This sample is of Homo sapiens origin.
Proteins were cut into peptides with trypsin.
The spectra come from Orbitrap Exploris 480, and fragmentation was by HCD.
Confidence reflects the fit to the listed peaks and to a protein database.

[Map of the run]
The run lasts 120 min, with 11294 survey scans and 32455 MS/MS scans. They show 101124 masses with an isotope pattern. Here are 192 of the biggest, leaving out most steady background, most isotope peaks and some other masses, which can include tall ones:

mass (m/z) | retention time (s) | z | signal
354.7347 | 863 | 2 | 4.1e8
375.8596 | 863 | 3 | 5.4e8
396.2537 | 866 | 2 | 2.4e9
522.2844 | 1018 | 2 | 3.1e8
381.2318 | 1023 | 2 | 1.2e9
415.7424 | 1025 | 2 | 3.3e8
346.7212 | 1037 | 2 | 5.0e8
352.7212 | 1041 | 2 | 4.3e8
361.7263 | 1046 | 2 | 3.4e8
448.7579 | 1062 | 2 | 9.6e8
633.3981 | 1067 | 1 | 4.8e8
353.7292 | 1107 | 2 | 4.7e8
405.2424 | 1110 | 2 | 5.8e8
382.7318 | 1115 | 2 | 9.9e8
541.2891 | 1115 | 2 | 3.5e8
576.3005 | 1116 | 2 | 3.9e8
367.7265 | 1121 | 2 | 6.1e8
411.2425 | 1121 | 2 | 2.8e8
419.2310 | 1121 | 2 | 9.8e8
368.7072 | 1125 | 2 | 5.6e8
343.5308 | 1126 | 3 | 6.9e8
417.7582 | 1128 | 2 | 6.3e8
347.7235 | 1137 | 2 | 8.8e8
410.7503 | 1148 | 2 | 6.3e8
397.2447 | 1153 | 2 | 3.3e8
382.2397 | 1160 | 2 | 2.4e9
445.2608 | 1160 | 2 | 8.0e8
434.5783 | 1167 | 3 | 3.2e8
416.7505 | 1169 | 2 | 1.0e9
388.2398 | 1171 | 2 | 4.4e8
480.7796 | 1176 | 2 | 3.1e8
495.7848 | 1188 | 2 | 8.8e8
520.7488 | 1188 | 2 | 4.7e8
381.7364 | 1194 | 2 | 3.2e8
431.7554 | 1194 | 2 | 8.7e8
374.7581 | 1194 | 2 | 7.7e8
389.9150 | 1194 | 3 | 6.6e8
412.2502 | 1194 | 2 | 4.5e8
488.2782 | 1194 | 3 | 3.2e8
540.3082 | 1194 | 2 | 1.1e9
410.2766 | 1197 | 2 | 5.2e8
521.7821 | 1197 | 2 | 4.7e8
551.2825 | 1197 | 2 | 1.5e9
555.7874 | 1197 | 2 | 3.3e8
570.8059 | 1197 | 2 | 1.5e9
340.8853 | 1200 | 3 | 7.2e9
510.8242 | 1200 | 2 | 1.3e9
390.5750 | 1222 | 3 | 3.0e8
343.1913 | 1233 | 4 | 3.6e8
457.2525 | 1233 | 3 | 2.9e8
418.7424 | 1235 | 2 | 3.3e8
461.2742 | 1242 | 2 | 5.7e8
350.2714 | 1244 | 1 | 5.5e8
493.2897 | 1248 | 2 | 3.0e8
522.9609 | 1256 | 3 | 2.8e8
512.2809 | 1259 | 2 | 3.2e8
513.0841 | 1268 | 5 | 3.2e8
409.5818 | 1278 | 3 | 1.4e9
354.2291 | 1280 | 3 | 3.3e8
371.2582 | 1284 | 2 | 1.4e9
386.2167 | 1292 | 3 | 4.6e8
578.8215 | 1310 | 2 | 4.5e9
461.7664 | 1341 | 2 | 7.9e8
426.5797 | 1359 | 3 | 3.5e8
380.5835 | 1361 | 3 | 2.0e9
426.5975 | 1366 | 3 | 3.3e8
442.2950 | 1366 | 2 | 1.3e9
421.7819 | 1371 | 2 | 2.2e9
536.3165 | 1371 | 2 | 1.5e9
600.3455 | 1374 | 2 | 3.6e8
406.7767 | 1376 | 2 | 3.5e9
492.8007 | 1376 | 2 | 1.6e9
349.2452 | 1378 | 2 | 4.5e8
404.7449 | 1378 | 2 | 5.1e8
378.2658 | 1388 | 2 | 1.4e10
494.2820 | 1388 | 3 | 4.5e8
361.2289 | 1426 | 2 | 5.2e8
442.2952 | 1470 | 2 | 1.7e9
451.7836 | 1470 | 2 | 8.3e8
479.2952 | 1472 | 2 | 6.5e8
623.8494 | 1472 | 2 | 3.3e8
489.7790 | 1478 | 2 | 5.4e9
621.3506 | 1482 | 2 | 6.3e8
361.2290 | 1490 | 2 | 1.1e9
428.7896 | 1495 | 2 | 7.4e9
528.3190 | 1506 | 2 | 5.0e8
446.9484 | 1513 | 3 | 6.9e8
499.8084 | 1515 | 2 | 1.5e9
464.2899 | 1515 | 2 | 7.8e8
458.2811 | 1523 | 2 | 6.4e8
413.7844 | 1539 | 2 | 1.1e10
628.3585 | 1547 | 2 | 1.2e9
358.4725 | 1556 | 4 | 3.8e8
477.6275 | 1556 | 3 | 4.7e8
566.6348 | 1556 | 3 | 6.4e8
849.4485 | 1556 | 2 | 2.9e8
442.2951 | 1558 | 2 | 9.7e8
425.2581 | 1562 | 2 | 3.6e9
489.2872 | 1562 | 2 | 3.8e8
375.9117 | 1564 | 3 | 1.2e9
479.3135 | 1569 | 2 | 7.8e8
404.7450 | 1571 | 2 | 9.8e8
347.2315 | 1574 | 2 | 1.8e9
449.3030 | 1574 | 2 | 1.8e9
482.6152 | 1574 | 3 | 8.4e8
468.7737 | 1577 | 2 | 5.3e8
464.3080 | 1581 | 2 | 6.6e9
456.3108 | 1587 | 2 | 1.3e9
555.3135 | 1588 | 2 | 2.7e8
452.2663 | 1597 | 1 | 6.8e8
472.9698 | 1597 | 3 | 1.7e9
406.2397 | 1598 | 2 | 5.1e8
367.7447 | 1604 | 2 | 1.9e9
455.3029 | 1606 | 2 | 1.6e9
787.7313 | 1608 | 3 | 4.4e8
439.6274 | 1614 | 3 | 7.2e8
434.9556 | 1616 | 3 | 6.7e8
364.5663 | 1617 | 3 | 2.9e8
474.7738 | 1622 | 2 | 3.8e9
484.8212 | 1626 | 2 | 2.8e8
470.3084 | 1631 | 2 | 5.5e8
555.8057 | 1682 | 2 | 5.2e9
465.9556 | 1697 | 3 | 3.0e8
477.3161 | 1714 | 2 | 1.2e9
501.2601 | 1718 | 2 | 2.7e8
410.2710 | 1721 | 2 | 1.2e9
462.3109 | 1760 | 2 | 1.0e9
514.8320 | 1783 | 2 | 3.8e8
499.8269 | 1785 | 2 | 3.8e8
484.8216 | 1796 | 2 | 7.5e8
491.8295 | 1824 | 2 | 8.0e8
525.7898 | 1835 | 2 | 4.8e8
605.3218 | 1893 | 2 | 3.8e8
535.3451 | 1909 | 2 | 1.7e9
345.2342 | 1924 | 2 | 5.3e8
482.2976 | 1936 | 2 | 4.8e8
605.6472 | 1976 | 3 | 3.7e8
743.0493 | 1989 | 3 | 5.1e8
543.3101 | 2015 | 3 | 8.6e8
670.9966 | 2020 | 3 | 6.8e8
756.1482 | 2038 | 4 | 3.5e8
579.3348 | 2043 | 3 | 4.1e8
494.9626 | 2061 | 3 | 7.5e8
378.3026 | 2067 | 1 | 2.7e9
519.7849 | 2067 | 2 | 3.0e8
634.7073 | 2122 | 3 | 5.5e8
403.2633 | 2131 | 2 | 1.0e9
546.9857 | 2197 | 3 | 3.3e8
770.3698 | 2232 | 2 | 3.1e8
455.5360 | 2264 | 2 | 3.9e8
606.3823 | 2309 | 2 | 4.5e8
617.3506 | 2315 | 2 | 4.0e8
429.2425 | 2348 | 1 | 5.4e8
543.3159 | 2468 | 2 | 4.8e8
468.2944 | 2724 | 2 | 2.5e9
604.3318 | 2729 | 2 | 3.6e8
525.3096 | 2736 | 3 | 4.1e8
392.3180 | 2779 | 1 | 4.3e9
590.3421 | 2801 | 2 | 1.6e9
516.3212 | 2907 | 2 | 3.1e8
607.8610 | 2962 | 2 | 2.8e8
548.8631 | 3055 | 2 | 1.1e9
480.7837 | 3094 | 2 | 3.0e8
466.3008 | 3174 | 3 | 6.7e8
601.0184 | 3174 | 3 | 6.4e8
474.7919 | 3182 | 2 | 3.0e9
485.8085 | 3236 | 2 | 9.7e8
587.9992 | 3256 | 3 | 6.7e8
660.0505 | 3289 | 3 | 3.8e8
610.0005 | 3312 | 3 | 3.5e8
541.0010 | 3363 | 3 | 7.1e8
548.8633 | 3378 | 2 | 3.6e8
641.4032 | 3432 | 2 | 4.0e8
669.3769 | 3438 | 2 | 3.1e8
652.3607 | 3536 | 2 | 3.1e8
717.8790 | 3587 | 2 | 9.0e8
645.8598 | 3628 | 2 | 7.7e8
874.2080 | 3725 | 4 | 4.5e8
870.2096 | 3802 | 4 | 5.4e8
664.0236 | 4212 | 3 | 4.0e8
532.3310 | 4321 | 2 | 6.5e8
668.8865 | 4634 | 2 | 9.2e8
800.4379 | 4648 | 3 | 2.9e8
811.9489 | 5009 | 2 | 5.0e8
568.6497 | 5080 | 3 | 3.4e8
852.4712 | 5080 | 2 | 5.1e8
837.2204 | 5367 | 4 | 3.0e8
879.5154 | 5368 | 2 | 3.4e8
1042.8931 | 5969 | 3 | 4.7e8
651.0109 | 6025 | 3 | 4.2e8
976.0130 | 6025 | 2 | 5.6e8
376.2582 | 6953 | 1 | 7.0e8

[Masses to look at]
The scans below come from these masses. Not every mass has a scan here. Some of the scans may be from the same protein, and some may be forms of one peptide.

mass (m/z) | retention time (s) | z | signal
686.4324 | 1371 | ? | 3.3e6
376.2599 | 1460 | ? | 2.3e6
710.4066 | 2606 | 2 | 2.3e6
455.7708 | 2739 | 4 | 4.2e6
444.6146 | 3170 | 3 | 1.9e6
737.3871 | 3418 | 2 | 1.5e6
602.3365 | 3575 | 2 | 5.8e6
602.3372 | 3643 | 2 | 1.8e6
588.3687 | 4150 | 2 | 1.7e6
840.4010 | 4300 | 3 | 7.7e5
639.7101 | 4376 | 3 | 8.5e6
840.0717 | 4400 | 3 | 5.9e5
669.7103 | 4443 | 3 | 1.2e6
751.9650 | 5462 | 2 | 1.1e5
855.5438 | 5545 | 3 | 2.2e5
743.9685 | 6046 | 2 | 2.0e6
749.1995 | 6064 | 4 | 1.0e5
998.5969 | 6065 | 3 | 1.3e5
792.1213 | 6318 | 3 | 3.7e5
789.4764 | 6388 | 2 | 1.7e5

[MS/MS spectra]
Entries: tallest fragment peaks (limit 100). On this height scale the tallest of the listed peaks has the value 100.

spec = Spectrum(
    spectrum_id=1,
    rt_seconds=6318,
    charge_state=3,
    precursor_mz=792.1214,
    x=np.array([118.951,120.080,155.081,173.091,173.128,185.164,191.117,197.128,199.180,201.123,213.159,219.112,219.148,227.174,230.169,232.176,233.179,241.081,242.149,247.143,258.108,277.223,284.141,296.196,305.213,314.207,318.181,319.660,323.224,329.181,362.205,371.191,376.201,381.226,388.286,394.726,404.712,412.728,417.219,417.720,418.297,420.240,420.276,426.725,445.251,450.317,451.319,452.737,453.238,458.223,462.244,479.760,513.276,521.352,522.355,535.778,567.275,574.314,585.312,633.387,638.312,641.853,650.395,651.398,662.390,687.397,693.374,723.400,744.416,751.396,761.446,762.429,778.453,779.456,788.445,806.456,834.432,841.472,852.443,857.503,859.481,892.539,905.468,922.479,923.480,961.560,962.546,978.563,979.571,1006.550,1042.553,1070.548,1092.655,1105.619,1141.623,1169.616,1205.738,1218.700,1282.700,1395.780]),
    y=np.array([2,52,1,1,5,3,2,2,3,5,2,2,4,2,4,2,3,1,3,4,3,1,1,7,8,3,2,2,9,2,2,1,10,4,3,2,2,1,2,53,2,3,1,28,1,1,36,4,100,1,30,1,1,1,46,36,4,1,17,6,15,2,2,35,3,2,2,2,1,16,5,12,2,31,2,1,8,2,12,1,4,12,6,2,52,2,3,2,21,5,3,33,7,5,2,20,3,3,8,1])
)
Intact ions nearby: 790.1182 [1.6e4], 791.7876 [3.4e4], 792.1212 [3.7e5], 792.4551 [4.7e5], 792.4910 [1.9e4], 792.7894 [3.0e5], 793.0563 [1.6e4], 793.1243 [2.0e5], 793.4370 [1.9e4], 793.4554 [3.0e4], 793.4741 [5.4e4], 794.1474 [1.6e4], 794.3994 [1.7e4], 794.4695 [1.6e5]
Fragment assignments: 451.319 (y1), 522.355 (y2), 651.398 (y3), 779.456 (y4), 892.539 (y5), 979.571 (y6), 1092.655 (y7), 1205.738 (y8), 420.240 (b1), 567.275 (b2), 638.312 (b3), 751.396 (b4), 852.443 (b5), 923.480 (b6), 1070.548 (b7), 1169.616 (b8), 1282.700 (b9), 1395.780 (b10), 633.387 (y3-H2O), 761.446 (y4-H2O), 762.429 (y4-NH3), 381.226 (y4-H2O^2+), 961.560 (y6-H2O), 962.546 (y6-NH3), 574.314 (b3-CH4SO), 687.397 (b4-CH4SO), 788.445 (b5-CH4SO), 834.432 (b5-H2O), 859.481 (b6-CH4SO), 905.468 (b6-H2O), 1006.550 (b7-CH4SO), 1105.619 (b8-CH4SO), 1218.700 (b9-CH4SO), 723.400 (a4), 1042.553 (a7), 1141.623 (a8), 155.081 (internal TA-H2O), 173.091 (internal TA), 173.128 (internal IS-CO), 185.164 (internal VL-CO), 191.117 (internal AF-CO), 199.180 (internal LI-CO), 201.123 (internal IS), 213.159 (internal VL), 219.112 (internal AF), 219.148 (internal FV-CO), 227.174 (internal LI), 242.149 (internal LQ), 247.143 (internal FV), 258.108 (internal QE), 296.196 (internal LIS-H2O), 314.207 (internal LIS), 318.181 (internal AFV), 329.181 (internal SLQ), 371.191 (internal LQE), 458.223 (internal SLQE), 120.080 (imm. F), 305.213 (tag ion)
Proposed peptides:
1. [+304.2071]-DM[+15.9949]ALTAFVLISLQEAK[+304.2071] - high
From: Complement C3 (C3, P01024)

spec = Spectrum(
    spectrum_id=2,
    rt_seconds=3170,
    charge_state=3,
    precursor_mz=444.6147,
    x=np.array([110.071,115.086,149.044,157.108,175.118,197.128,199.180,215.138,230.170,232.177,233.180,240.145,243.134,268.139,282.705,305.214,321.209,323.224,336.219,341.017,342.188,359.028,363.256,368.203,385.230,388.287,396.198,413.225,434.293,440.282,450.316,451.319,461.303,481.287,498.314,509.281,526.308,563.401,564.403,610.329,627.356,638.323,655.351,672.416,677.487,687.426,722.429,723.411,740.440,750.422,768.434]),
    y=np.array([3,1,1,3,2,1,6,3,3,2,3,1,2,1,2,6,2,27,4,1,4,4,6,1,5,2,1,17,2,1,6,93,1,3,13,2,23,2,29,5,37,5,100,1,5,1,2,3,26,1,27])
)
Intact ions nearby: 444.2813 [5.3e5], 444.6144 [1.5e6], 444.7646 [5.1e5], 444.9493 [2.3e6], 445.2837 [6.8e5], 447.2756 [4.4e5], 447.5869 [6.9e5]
Fragment assignments: 451.319 (y1), 564.403 (y2), 282.705 (y2^2+), 677.487 (y3), 342.188 (b3), 413.225 (b4), 526.308 (b5), 655.351 (b6), 768.434 (b7), 434.293 (y1-NH3), 268.139 (b2-NH3), 396.198 (b4-NH3), 509.281 (b5-NH3), 638.323 (b6-NH3), 750.422 (b7-H2O), 385.230 (a4), 498.314 (a5), 627.356 (a6), 740.440 (a7), 215.138 (internal LE-CO), 243.134 (internal LE), 305.214 (tag ion)
Proposed peptides:
1. RQGALELIK[+304.2071] - high
From: Complement C3 (C3, P01024)

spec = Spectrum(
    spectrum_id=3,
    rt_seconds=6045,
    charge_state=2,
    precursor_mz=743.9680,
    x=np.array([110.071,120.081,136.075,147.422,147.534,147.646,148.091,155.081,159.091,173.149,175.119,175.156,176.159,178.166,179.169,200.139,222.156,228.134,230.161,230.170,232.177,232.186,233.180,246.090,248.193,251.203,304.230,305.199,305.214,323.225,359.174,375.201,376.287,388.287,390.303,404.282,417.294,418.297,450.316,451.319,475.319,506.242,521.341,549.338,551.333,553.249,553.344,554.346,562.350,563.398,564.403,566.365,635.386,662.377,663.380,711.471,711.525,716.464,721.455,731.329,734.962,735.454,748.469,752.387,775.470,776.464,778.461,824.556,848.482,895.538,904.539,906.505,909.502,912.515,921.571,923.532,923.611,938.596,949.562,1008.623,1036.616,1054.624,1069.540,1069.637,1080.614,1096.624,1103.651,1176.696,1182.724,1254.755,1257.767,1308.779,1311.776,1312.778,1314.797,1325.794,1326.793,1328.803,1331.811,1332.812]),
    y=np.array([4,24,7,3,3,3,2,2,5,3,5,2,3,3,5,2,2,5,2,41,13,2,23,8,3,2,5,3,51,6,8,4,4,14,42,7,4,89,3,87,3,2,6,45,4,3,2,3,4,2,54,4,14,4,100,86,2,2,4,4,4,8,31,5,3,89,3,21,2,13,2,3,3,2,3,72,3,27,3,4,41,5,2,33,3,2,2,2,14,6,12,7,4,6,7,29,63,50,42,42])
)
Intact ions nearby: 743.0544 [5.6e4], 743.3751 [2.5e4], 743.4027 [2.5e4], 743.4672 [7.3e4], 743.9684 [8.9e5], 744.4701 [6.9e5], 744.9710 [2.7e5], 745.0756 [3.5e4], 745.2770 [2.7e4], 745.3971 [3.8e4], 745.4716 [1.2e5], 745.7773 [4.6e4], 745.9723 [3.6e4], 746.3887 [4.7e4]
Fragment assignments: 451.319 (y1), 564.403 (y2), 711.471 (y3), 824.556 (y4), 938.596 (y5), 1069.637 (y6), 418.297 (b1), 549.338 (b2), 663.380 (b3), 776.464 (b4), 923.532 (b5), 1036.616 (b6), 921.571 (y5-NH3), 906.505 (b5-NH3), 390.303 (a1), 521.341 (a2), 635.386 (a3), 748.469 (a4), 895.538 (a5), 1008.623 (a6), 734.962 (parent-H2O^2+), 735.454 (parent-NH3^2+), 200.139 (internal NI-CO), 228.134 (internal NI), 246.090 (internal MN), 359.174 (internal MNI), 375.201 (internal NIF), 506.242 (internal MNIF), 120.081 (imm. F), 305.214 (tag ion)
Proposed peptides:
1. [+304.2071]-LMNIFLK[+304.2071] - high
From: Complement C3 (C3, P01024)

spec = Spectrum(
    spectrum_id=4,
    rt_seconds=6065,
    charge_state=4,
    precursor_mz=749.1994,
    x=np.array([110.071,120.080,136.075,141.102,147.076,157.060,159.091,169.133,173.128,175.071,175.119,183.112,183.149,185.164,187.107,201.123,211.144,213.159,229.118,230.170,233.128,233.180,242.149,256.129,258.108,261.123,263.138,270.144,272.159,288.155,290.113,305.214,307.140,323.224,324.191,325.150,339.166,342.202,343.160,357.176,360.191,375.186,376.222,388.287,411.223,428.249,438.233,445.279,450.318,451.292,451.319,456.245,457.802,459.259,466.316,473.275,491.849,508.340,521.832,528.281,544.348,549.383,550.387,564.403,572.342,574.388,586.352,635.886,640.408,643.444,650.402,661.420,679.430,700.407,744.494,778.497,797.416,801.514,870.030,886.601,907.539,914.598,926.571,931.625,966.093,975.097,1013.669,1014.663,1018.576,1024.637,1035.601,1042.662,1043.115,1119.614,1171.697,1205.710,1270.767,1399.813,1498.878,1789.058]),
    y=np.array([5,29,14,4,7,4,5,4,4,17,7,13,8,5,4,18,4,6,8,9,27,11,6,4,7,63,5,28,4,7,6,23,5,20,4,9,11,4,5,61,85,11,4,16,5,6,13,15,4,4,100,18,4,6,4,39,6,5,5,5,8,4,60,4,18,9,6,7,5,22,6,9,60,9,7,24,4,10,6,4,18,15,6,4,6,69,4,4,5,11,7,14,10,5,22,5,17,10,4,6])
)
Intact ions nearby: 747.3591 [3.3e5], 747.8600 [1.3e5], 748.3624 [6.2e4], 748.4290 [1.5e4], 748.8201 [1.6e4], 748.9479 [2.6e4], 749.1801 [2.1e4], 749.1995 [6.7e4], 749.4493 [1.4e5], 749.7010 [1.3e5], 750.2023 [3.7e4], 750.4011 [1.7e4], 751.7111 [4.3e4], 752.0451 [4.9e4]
Fragment assignments: 451.319 (y1), 550.387 (y2), 679.430 (y3), 778.497 (y4), 907.539 (y5), 1035.601 (y6), 1205.710 (y8), 870.030 (y10^2+), 926.571 (y11^2+), 975.097 (y12^2+), 650.402 (y12^3+), 1024.637 (y13^2+), 175.071 (b2), 288.155 (b3), 375.186 (b4), 661.420 (y3-H2O), 1018.576 (y6-NH3), 966.093 (y12-H2O^2+), 157.060 (b2-H2O), 270.144 (b3-H2O), 357.176 (b4-H2O), 456.245 (b5-H2O), 147.076 (a2), 173.128 (internal SL-CO), 183.112 (internal SL-H2O), 183.149 (internal PL-CO), 185.164 (internal VI-CO), 187.107 (internal SV), 201.123 (internal SL), 211.144 (internal PL), 213.159 (internal VI), 229.118 (internal EV), 233.128 (internal PY-CO), 242.149 (internal LQ), 258.108 (internal QE), 261.123 (internal PY), 263.138 (internal YV), 272.159 (internal TGL), 360.191 (internal VPY), 376.222 (internal YVI), 459.259 (internal VPYV), 473.275 (internal PYVI), 572.342 (internal PYVIV), 643.444 (internal PLK[+304.2071]), 744.494 (internal PLK[+304.2071]T), 801.514 (internal PLK[+304.2071]TG), 914.598 (internal PLK[+304.2071]TGL), 136.075 (imm. Y), 305.214 (tag ion)
Proposed peptides:
1. SSLSVPYVIVPLK[+304.2071]TGLQEVEVK[+304.2071] - high
From: Complement C3 (C3, P01024)

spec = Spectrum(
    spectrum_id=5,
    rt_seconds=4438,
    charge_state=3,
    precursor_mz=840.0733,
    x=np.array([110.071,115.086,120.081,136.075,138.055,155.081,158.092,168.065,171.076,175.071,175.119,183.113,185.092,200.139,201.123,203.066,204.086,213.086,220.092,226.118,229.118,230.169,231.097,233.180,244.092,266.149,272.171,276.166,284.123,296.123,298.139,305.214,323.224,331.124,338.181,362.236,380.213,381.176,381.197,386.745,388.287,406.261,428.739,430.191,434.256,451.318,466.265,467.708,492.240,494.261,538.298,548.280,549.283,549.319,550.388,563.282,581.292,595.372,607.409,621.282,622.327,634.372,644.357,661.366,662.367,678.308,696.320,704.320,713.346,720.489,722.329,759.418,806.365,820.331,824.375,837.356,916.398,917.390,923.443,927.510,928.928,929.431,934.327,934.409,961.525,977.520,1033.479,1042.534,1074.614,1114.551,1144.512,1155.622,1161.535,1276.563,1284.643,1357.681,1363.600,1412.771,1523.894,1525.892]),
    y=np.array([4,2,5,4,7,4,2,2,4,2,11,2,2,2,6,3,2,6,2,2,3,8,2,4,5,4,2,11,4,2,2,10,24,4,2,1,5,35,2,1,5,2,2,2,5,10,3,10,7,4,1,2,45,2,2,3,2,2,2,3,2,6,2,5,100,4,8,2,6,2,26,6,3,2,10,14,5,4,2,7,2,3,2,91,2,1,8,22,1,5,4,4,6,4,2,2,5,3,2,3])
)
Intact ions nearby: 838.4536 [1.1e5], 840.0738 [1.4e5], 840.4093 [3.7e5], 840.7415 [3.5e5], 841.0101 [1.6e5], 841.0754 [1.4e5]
Fragment assignments: 175.119 (y1), 276.166 (y2), 492.240 (y4), 621.282 (y5), 722.329 (y6), 837.356 (y7), 934.409 (y8), 467.708 (y8^2+), 1033.479 (y9), 1161.535 (y10), 1276.563 (y11), 1363.600 (y12), 928.928 (y17^2+), 434.256 (b1), 549.283 (b2), 662.367 (b3), 759.418 (b4), 927.510 (b6), 1042.534 (b7), 1155.622 (b8), 1357.681 (b10), 158.092 (y1-NH3), 704.320 (y6-H2O), 820.331 (y7-NH3), 916.398 (y8-H2O), 917.390 (y8-NH3), 1144.512 (y10-NH3), 644.357 (b3-H2O), 406.261 (a1), 634.372 (a3), 175.071 (internal SD-CO), 183.113 (internal LS-H2O), 185.092 (internal PD-CO), 201.123 (internal LS), 203.066 (internal SD), 213.086 (internal PD), 229.118 (internal DI), 231.097 (internal TE), 244.092 (internal DQ), 266.149 (internal PPA), 284.123 (internal PAD), 331.124 (internal SDQ), 381.176 (internal PPAD), 430.191 (internal SDQV), 494.261 (internal PPADL), 581.292 (internal PPADLS), 305.214 (tag ion), 929.431 (y17^2+ isotope)
Proposed peptides:
1. [+304.2071]-EDIPPADLSDQVPDTESETR - high
From: Complement C3 (C3, P01024)

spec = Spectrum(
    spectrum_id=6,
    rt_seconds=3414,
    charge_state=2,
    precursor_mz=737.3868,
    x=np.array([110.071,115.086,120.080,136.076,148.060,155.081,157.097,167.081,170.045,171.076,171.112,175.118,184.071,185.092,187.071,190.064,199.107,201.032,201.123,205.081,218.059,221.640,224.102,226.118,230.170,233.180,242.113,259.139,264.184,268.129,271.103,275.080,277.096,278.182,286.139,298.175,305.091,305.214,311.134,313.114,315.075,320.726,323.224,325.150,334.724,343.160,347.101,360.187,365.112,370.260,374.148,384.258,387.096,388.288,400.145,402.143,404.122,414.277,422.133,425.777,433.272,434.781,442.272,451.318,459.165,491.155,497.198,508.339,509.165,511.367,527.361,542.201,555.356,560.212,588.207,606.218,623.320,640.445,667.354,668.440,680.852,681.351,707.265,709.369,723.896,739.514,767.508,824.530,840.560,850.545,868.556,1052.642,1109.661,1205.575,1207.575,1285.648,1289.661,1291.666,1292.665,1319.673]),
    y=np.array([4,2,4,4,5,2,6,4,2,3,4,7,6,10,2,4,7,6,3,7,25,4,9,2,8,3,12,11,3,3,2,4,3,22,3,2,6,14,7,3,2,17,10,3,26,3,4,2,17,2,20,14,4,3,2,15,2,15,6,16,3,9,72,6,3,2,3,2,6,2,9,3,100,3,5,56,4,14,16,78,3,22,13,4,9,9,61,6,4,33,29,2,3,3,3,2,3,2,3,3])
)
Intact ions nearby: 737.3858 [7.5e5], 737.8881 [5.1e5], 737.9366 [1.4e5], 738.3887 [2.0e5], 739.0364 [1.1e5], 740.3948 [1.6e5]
Fragment assignments: 148.060 (y1), 205.081 (y2), 365.112 (y3), 422.133 (y4), 509.165 (y5), 606.218 (y6), 707.265 (y7), 442.272 (b1), 555.356 (b2), 668.440 (b3), 767.508 (b4), 868.556 (b5), 434.781 (b5^2+), 1052.642 (b7), 1109.661 (b8), 187.071 (y2-H2O), 347.101 (y3-H2O), 404.122 (y4-H2O), 491.155 (y5-H2O), 588.207 (y6-H2O), 850.545 (b5-H2O), 425.777 (b5-H2O^2+), 414.277 (a1), 527.361 (a2), 640.445 (a3), 739.514 (a4), 840.560 (a5), 157.097 (internal PS-CO), 167.081 (internal PS-H2O), 171.112 (internal TP-CO), 185.092 (internal PS), 190.064 (internal GC[+57.0215]-CO), 199.107 (internal TP), 201.123 (internal VT), 218.059 (internal GC[+57.0215]), 224.102 (internal PSG-H2O), 242.113 (internal PSG), 268.129 (internal TPS-H2O), 275.080 (internal GC[+57.0215]G), 286.139 (internal TPS), 298.175 (internal VTP), 305.091 (internal SGC[+57.0215]), 343.160 (internal TPSG), 402.143 (internal PSGC[+57.0215]), 459.165 (internal PSGC[+57.0215]G), 110.071 (imm. H), 305.214 (tag ion)
Proposed peptides:
1. [+304.2071]-HLIVTPSGC[+57.0215]GE - high
From: Complement C3 (C3, P01024)

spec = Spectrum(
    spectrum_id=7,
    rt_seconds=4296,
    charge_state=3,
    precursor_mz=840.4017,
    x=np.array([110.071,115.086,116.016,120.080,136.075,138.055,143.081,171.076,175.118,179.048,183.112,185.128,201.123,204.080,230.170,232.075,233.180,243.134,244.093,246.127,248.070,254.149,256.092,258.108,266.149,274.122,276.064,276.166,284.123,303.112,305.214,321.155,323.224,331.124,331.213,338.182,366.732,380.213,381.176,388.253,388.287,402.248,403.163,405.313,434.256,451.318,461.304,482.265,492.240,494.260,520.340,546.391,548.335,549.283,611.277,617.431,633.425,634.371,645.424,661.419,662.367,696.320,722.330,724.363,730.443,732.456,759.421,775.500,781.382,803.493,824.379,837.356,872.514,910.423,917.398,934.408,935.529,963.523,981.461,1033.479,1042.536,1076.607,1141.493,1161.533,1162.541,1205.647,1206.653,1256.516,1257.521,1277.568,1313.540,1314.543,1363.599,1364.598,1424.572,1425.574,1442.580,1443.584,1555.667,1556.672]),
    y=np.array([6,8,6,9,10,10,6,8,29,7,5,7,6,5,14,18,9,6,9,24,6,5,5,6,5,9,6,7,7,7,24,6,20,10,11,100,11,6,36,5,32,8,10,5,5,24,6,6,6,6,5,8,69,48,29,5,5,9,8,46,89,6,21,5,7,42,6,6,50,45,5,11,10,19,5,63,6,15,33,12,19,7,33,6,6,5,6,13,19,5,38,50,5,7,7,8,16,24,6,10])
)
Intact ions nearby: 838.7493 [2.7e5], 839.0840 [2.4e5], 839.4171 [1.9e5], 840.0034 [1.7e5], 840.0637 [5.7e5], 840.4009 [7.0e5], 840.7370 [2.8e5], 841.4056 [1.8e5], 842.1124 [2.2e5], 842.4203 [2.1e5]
Fragment assignments: 175.118 (y1), 276.166 (y2), 492.240 (y4), 722.330 (y6), 837.356 (y7), 934.408 (y8), 1033.479 (y9), 434.256 (b1), 549.283 (b2), 662.367 (b3), 759.421 (b4), 1042.536 (b7), 634.371 (a3), 266.149 (internal PPA), 284.123 (internal PAD), 381.176 (internal PPAD), 494.260 (internal PPADL), 305.214 (tag ion)
Proposed peptides:
1. [+304.2071]-EDIPPADLSDQ[+0.9840]VPDTESETR - low
2. [+304.2071]-EDIPPADLSDQVPDTESETR via the M+1 peak - very low
From: Complement C3 (C3, P01024), if the peptide is right

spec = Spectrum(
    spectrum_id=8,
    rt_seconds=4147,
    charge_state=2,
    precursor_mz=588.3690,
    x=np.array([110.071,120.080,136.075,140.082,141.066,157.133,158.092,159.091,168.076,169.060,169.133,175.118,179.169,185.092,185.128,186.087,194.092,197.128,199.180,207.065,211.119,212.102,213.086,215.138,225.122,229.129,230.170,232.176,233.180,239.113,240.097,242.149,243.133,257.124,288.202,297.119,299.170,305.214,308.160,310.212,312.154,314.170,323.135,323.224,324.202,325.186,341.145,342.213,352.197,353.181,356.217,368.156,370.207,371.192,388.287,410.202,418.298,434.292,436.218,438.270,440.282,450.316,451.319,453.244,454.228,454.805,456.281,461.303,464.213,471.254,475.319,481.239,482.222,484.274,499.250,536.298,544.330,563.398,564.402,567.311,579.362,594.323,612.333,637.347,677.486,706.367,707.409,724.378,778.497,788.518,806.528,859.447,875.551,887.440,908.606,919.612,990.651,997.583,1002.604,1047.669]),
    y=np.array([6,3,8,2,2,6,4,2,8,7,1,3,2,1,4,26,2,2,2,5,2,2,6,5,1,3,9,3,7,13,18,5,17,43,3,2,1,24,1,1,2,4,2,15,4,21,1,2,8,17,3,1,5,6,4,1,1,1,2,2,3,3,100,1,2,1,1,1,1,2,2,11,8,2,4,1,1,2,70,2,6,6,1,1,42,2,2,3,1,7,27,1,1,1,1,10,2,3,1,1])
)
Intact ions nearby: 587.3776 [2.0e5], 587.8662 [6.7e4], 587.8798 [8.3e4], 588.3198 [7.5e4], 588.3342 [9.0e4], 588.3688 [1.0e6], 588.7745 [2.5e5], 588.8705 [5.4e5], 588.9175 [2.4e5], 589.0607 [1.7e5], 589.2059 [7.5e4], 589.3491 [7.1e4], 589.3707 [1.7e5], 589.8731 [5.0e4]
Against scan 2, the neutral mass is about 156.10 Da lighter. Shared peaks include that scan's y1, y2 and y3. Shifted by that mass: scan 2's b3 to 186.087 (b2 here), b4 to 257.124 (b3 here), b5 to 370.207 (b4 here), b6 to 499.250 (b5 here), b7 to 612.333 (b6 here).
Fragment assignments: 451.319 (y1), 564.402 (y2), 677.486 (y3), 806.528 (y4), 919.612 (y5), 990.651 (y6), 1047.669 (y7), 186.087 (b2), 257.124 (b3), 370.207 (b4), 499.250 (b5), 612.333 (b6), 434.292 (y1-NH3), 788.518 (y4-H2O), 168.076 (b2-H2O), 169.060 (b2-NH3), 239.113 (b3-H2O), 240.097 (b3-NH3), 352.197 (b4-H2O), 353.181 (b4-NH3), 481.239 (b5-H2O), 482.222 (b5-NH3), 594.323 (b6-H2O), 707.409 (b7-H2O), 158.092 (a2), 229.129 (a3), 342.213 (a4), 471.254 (a5), 579.362 (parent-H2O^2+), 157.133 (internal AL-CO), 185.128 (internal AL), 215.138 (internal LE-CO), 225.122 (internal LE-H2O), 242.149 (internal GAL), 243.133 (internal LE), 314.170 (internal ALE), 356.217 (internal LEL), 371.192 (internal GALE), 305.214 (tag ion)
Proposed peptides:
1. QGALELIK[+304.2071] - high
From: Complement C3 (C3, P01024)

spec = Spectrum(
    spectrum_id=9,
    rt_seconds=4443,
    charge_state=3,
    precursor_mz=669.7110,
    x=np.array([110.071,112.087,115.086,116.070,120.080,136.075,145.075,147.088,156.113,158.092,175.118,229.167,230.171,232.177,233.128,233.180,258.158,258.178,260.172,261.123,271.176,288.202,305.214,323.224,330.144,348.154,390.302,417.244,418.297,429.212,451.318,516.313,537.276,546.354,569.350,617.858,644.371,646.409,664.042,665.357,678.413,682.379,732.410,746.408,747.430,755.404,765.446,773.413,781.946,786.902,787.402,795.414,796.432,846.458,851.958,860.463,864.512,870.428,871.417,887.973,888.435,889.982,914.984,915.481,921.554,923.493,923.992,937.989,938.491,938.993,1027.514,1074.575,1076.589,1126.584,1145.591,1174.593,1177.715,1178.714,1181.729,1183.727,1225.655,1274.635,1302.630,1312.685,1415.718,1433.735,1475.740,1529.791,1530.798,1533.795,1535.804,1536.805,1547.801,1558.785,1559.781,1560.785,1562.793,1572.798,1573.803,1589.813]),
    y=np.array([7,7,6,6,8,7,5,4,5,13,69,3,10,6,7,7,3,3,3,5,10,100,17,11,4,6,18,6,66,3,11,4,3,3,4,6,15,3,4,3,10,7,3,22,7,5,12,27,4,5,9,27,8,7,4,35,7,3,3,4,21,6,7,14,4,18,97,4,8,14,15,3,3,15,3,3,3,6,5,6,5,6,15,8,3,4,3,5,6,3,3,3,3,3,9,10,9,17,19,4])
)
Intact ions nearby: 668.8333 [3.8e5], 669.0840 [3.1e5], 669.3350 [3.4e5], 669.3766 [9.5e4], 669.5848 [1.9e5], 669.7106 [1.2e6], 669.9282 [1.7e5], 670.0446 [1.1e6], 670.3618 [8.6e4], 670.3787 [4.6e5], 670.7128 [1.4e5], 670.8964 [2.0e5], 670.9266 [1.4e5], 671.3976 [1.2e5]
Fragment assignments: 175.118 (y1), 288.202 (y2), 417.244 (y3), 516.313 (y4), 644.371 (y5), 773.413 (y6), 888.435 (y7), 665.357 (y11^2+), 1589.813 (y13), 795.414 (y13^2+), 418.297 (b1), 678.413 (b3), 765.446 (b4), 864.512 (b5), 617.858 (b8^2+), 682.379 (b9^2+), 746.408 (b10^2+), 860.463 (b12^2+), 158.092 (y1-NH3), 271.176 (y2-NH3), 755.404 (y6-H2O), 870.428 (y7-H2O), 871.417 (y7-NH3), 1027.514 (y8-NH3), 1126.584 (y9-NH3), 1225.655 (y10-NH3), 1312.685 (y11-NH3), 1475.740 (y12-NH3), 1572.798 (y13-NH3), 786.902 (y13-NH3^2+), 747.430 (b4-H2O), 851.958 (b12-NH3^2+), 390.302 (a1), 233.128 (internal PY-CO), 261.123 (internal PY), 330.144 (internal PYS-H2O), 348.154 (internal PYS), 112.087 (imm. R-NH3), 136.075 (imm. Y), 305.214 (tag ion), 787.402 (y13-NH3^2+ isotope), 1573.803 (y13-NH3 isotope)
Proposed peptides:
1. [+304.2071]-LPYSVVRN[+0.9840]EQVEIR - high
From: Complement C3 (C3, P01024)

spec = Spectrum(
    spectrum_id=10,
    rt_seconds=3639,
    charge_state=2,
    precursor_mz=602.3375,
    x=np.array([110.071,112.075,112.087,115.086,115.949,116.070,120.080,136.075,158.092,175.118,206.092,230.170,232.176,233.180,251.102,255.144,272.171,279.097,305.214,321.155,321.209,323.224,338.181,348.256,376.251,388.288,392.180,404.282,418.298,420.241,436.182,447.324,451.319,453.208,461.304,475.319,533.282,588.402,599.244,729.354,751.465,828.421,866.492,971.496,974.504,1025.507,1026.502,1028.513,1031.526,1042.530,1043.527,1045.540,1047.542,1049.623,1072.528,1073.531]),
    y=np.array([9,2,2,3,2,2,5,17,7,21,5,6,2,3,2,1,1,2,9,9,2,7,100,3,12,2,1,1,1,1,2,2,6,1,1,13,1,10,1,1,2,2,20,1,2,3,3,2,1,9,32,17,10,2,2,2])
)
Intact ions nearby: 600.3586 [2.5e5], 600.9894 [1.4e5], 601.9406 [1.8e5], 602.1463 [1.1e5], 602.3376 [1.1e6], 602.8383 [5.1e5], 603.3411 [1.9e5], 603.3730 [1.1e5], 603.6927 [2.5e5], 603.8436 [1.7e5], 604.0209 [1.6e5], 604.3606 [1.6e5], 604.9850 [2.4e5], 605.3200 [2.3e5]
Fragment assignments: 175.118 (y1), 338.181 (y2), 453.208 (y3), 729.354 (y5), 828.421 (y6), 376.251 (b1), 475.319 (b2), 588.402 (b3), 751.465 (b4), 866.492 (b5), 158.092 (y1-NH3), 321.155 (y2-NH3), 436.182 (y3-NH3), 599.244 (y4-NH3), 348.256 (a1), 447.324 (a2), 251.102 (internal YN[+0.9840]-CO), 279.097 (internal YN[+0.9840]), 392.180 (internal LYN[+0.9840]), 112.087 (imm. R-NH3), 136.075 (imm. Y), 305.214 (tag ion)
Proposed peptides:
1. [+304.2071]-AVLYN[+0.9840]YR - high
From: Complement C3 (C3, P01024)

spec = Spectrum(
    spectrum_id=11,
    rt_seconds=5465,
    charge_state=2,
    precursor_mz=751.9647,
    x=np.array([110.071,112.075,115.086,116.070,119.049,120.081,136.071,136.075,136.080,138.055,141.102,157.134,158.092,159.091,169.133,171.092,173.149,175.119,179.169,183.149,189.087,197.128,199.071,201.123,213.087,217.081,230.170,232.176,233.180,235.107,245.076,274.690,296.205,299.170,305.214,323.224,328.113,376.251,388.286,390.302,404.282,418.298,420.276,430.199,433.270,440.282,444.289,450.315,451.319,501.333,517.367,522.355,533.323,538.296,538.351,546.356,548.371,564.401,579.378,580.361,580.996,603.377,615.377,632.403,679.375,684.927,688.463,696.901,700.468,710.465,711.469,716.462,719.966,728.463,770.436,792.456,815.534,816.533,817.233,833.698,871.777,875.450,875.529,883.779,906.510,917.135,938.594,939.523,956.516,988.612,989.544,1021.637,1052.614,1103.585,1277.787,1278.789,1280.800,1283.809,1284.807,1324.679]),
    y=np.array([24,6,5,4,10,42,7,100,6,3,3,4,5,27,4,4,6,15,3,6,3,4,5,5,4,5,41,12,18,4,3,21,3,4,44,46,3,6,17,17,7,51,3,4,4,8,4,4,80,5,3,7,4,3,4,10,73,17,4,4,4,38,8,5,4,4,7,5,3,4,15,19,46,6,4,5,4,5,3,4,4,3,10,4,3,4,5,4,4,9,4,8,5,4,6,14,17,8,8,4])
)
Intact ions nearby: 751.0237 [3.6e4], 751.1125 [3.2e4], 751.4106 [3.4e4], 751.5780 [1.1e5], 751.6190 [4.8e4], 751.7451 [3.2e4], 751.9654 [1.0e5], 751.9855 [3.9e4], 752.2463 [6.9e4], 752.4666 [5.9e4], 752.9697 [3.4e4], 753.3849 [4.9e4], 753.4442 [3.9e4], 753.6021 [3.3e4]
Relative to scan 3, this peptide measures about 15.99 Da heavier. The peaks in common include that scan's b1, y1, y2, y3 and y5. Moved by the same mass: scan 3's b3 to 679.375, b4 to 792.456, b5 to 939.523, b6 to 1052.614.
Fragment assignments: 451.319 (y1), 564.401 (y2), 711.469 (y3), 938.594 (y5), 418.298 (b1), 679.375 (b3), 792.456 (b4), 939.523 (b5), 1052.614 (b6), 1021.637 (y6-CH4SO), 501.333 (b2-CH4SO), 615.377 (b3-CH4SO), 728.463 (b4-CH4SO), 875.529 (b5-CH4SO), 988.612 (b6-CH4SO), 390.302 (a1), 719.966 (parent-CH4SO^2+), 120.081 (imm. F), 305.214 (tag ion)
Proposed peptides:
1. [+304.2071]-LM[+15.9949]NIFLK[+304.2071] - high
From: Complement C3 (C3, P01024)

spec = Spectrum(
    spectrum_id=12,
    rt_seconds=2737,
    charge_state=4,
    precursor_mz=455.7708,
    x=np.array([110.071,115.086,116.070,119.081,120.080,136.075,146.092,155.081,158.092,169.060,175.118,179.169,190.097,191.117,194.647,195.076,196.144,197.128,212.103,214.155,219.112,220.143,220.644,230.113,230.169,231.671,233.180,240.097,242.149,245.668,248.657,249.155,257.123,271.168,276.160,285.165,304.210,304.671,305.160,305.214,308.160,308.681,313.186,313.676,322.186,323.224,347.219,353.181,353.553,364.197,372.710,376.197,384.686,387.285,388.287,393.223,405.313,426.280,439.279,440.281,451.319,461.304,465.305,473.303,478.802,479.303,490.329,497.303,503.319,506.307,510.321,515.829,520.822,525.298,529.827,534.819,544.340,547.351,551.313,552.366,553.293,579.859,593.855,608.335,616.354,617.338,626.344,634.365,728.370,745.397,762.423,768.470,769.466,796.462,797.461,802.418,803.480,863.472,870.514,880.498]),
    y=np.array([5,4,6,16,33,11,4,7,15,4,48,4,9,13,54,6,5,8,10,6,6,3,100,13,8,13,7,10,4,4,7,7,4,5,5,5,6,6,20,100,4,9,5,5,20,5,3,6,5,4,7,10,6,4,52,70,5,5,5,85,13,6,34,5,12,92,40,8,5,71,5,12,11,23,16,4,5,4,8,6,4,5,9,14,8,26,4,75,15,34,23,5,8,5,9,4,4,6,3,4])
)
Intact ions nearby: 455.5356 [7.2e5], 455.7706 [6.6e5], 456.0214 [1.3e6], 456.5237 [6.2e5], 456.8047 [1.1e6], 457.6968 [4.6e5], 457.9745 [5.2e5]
Fragment assignments: 175.118 (y1), 322.186 (y2), 393.223 (y3), 506.307 (y4), 634.365 (y5), 762.423 (y6), 863.472 (y7), 479.303 (b3^2+), 529.827 (b4^2+), 593.855 (b5^2+), 158.092 (y1-NH3), 305.160 (y2-NH3), 376.197 (y3-NH3), 617.338 (y5-NH3), 745.397 (y6-NH3), 520.822 (b4-H2O^2+), 313.186 (internal QLA), 120.080 (imm. F), 136.075 (imm. Y), 305.214 (tag ion)
Proposed peptides:
1. [+304.2071]-K[+304.2071]GYTQQLAFR - high
From: Complement C3 (C3, P01024)

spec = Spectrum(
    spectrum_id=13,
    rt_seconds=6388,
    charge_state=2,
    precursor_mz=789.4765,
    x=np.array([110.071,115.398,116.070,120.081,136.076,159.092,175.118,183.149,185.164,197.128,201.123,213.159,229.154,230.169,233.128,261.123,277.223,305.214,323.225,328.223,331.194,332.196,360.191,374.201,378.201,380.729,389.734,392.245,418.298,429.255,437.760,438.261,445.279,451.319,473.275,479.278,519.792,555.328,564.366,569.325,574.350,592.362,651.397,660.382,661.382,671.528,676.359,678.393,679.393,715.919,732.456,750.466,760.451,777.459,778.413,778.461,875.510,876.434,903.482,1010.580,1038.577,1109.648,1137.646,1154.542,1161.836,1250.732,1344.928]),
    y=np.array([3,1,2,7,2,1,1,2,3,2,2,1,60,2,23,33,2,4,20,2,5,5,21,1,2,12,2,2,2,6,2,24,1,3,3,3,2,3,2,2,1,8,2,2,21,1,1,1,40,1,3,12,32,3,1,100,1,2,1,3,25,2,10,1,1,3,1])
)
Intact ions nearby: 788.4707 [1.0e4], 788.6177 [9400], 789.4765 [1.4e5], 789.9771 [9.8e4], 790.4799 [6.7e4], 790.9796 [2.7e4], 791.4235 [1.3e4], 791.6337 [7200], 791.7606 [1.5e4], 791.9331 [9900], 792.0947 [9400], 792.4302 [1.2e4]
Fragment assignments: 229.154 (y2), 328.223 (y3), 392.245 (b1), 479.278 (b2), 592.362 (b3), 679.393 (b4), 778.461 (b5), 875.510 (b6), 1038.577 (b7), 1137.646 (b8), 1250.732 (b9), 574.350 (b3-H2O), 661.382 (b4-H2O), 760.451 (b5-H2O), 564.366 (a3), 651.397 (a4), 750.466 (a5), 1010.580 (a7), 1109.648 (a8), 185.164 (internal VI-CO), 197.128 (internal VP), 201.123 (internal SL), 213.159 (internal VI), 233.128 (internal PY-CO), 261.123 (internal PY), 360.191 (internal VPY), 473.275 (internal PYVI), 136.076 (imm. Y), 305.214 (tag ion)
Proposed peptides:
1. [+304.2071]-SSLSVPYVIVPL - high
From: Complement C3 (C3, P01024)

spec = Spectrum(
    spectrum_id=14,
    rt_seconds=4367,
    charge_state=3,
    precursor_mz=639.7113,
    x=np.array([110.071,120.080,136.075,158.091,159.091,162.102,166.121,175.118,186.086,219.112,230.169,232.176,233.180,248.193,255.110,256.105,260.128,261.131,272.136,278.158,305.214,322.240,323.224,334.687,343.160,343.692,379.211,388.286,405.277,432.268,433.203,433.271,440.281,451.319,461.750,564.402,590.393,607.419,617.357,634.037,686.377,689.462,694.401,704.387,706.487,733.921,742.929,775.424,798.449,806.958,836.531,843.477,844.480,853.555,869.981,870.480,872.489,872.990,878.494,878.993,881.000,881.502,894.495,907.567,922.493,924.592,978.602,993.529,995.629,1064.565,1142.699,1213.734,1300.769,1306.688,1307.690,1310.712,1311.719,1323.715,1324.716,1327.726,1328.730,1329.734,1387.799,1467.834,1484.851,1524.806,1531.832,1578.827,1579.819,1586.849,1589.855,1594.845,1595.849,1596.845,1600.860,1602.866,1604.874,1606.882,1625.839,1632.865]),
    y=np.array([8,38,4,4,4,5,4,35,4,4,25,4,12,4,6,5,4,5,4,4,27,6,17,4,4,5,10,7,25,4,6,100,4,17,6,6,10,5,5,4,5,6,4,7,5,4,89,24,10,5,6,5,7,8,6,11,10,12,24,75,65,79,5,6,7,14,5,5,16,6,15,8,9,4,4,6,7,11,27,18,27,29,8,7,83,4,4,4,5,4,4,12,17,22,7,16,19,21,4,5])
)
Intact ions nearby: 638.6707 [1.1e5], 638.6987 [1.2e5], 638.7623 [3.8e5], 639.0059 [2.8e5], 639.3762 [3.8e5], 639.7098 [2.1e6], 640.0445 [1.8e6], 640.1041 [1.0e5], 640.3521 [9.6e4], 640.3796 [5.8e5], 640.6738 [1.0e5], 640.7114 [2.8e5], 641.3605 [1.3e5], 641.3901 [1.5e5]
Fragment assignments: 175.118 (y1), 607.419 (y2), 706.487 (y3), 853.555 (y4), 924.592 (y5), 995.629 (y6), 1142.699 (y7), 1213.734 (y8), 1300.769 (y9), 1387.799 (y10), 694.401 (y10^2+), 1484.851 (y11), 742.929 (y11^2+), 433.271 (b1), 617.357 (b3), 704.387 (b4), 775.424 (b5), 922.493 (b6), 993.529 (b7), 1064.565 (b8), 1310.712 (b10), 158.091 (y1-NH3), 590.393 (y2-NH3), 689.462 (y3-NH3), 836.531 (y4-NH3), 907.567 (y5-NH3), 978.602 (y6-NH3), 1467.834 (y11-NH3), 733.921 (y11-H2O^2+), 686.377 (b4-H2O), 405.277 (a1), 894.495 (a6), 634.037 (parent-NH3^3+), 219.112 (internal AF), 343.160 (internal PSSA), 120.080 (imm. F), 305.214 (tag ion), 1311.719 (b10 isotope)
Proposed peptides:
1. [+304.2071]-QPSSAFAAFVK[+304.2071]R - high
From: Complement C3 (C3, P01024)

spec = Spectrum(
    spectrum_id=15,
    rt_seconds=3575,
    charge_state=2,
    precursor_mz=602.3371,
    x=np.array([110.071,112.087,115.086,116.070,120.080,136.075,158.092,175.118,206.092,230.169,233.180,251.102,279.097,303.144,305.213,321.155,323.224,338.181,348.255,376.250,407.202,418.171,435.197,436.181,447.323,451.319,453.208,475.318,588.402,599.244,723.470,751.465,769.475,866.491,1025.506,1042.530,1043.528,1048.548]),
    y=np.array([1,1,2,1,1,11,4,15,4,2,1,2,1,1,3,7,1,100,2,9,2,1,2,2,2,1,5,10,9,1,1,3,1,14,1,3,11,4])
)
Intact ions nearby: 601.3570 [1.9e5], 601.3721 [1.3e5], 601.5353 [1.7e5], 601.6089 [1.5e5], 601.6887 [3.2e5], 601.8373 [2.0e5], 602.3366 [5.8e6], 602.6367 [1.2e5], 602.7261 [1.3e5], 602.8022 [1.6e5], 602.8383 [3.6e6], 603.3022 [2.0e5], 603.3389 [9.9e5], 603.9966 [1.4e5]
The same precursor as scan 10. The peaks in common include scan 10's b1, b2, b3, b4, b5, y1, y2 and y3.
Fragment assignments: 175.118 (y1), 338.181 (y2), 453.208 (y3), 376.250 (b1), 475.318 (b2), 588.402 (b3), 751.465 (b4), 866.491 (b5), 158.092 (y1-NH3), 321.155 (y2-NH3), 435.197 (y3-H2O), 436.181 (y3-NH3), 599.244 (y4-NH3), 348.255 (a1), 447.323 (a2), 723.470 (a4), 251.102 (internal YN[+0.9840]-CO), 279.097 (internal YN[+0.9840]), 112.087 (imm. R-NH3), 136.075 (imm. Y), 305.213 (tag ion)
Proposed peptides:
1. [+304.2071]-AVLYN[+0.9840]YR - high
From: Complement C3 (C3, P01024)

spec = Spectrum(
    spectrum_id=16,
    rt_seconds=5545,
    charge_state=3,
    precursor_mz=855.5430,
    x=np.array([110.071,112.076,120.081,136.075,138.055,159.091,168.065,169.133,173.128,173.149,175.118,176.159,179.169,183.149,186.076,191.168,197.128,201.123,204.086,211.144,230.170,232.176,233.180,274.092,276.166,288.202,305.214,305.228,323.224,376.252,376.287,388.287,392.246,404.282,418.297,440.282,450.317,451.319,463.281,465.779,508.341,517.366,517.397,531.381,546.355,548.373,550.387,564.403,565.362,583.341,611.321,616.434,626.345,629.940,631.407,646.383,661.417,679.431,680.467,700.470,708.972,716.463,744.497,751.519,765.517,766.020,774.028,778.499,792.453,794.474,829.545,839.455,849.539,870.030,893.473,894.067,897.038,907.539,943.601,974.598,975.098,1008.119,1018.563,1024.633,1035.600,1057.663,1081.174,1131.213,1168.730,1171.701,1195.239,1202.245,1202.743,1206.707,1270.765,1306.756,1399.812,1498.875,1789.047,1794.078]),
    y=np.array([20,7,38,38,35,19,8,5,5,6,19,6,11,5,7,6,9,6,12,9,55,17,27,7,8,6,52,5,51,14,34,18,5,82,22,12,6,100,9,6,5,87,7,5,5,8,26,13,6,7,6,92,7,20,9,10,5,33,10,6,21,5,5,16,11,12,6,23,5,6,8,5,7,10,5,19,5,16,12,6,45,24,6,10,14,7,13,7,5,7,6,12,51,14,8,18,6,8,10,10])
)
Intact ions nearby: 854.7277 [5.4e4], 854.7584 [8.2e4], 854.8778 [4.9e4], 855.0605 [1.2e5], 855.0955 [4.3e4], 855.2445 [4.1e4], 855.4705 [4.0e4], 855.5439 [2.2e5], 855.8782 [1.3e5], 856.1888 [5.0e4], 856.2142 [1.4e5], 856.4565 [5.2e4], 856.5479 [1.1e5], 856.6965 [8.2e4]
Relative to scan 4, this peptide measures about 429.16 Da lighter. The peaks in common include that scan's y2, y3, y4, y5, y6, y10^2+, y12^2+ and y13^2+.
Fragment assignments: 451.319 (y1), 550.387 (y2), 679.431 (y3), 778.499 (y4), 907.539 (y5), 1035.600 (y6), 1306.756 (y9), 870.030 (y10^2+), 975.098 (y12^2+), 1024.633 (y13^2+), 1081.174 (y14^2+), 404.282 (b1), 517.366 (b2), 616.434 (b3), 629.940 (b6^2+), 680.467 (b7^2+), 708.972 (b8^2+), 765.517 (b9^2+), 829.545 (b10^2+), 894.067 (b11^2+), 943.601 (b12^2+), 1008.119 (b13^2+), 1057.663 (b14^2+), 661.417 (y3-H2O), 1018.563 (y6-NH3), 376.287 (a1), 849.539 (parent-H2O^3+), 169.133 (internal VP-CO), 183.149 (internal PL-CO), 197.128 (internal VP), 211.144 (internal PL), 744.497 (internal PLK[+304.2071]T), 305.214 (tag ion), 766.020 (b9^2+ isotope)
Proposed peptides:
1. [+304.2071]-VIVPLK[+304.2071]TGLQEVEVK[+304.2071] - high
From: Complement C3 (C3, P01024)

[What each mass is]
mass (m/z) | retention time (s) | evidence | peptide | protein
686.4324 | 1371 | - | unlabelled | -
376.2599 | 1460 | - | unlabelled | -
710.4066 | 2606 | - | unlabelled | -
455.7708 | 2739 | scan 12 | [+304.2071]-K[+304.2071]GYTQQLAFR | C3
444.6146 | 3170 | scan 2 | RQGALELIK[+304.2071] | C3
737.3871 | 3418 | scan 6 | [+304.2071]-HLIVTPSGC[+57.0215]GE | C3
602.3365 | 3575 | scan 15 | [+304.2071]-AVLYN[+0.9840]YR | C3
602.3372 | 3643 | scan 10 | [+304.2071]-AVLYN[+0.9840]YR | C3
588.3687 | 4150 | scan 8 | QGALELIK[+304.2071] | C3
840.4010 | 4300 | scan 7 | [+304.2071]-EDIPPADLSDQ[+0.9840]VPDTESETR (only a guess) | C3, if the peptide is right
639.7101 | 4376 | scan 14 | [+304.2071]-QPSSAFAAFVK[+304.2071]R | C3
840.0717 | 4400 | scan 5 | [+304.2071]-EDIPPADLSDQVPDTESETR | C3
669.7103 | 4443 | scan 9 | [+304.2071]-LPYSVVRN[+0.9840]EQVEIR | C3
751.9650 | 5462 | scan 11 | [+304.2071]-LM[+15.9949]NIFLK[+304.2071] | C3
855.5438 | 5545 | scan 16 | [+304.2071]-VIVPLK[+304.2071]TGLQEVEVK[+304.2071] | C3
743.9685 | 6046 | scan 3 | [+304.2071]-LMNIFLK[+304.2071] | C3
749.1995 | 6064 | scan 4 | SSLSVPYVIVPLK[+304.2071]TGLQEVEVK[+304.2071] | C3
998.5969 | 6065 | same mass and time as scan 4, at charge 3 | SSLSVPYVIVPLK[+304.2071]TGLQEVEVK[+304.2071] | C3
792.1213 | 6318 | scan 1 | [+304.2071]-DM[+15.9949]ALTAFVLISLQEAK[+304.2071] | C3
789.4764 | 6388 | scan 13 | [+304.2071]-SSLSVPYVIVPL | C3

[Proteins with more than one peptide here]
- Scans 1, 2, 3, 4, 5, 6, 8, 9, 10, 11, 12, 13, 14, 15 and 16: 13 peptides of Complement C3 (C3, P01024). These scans cover residues 790-796, 835-855, 892-913, 960-979, 1002-1012, 1042-1072 and 1140-1155 of its 1663 residues. Scan 7 may belong here too.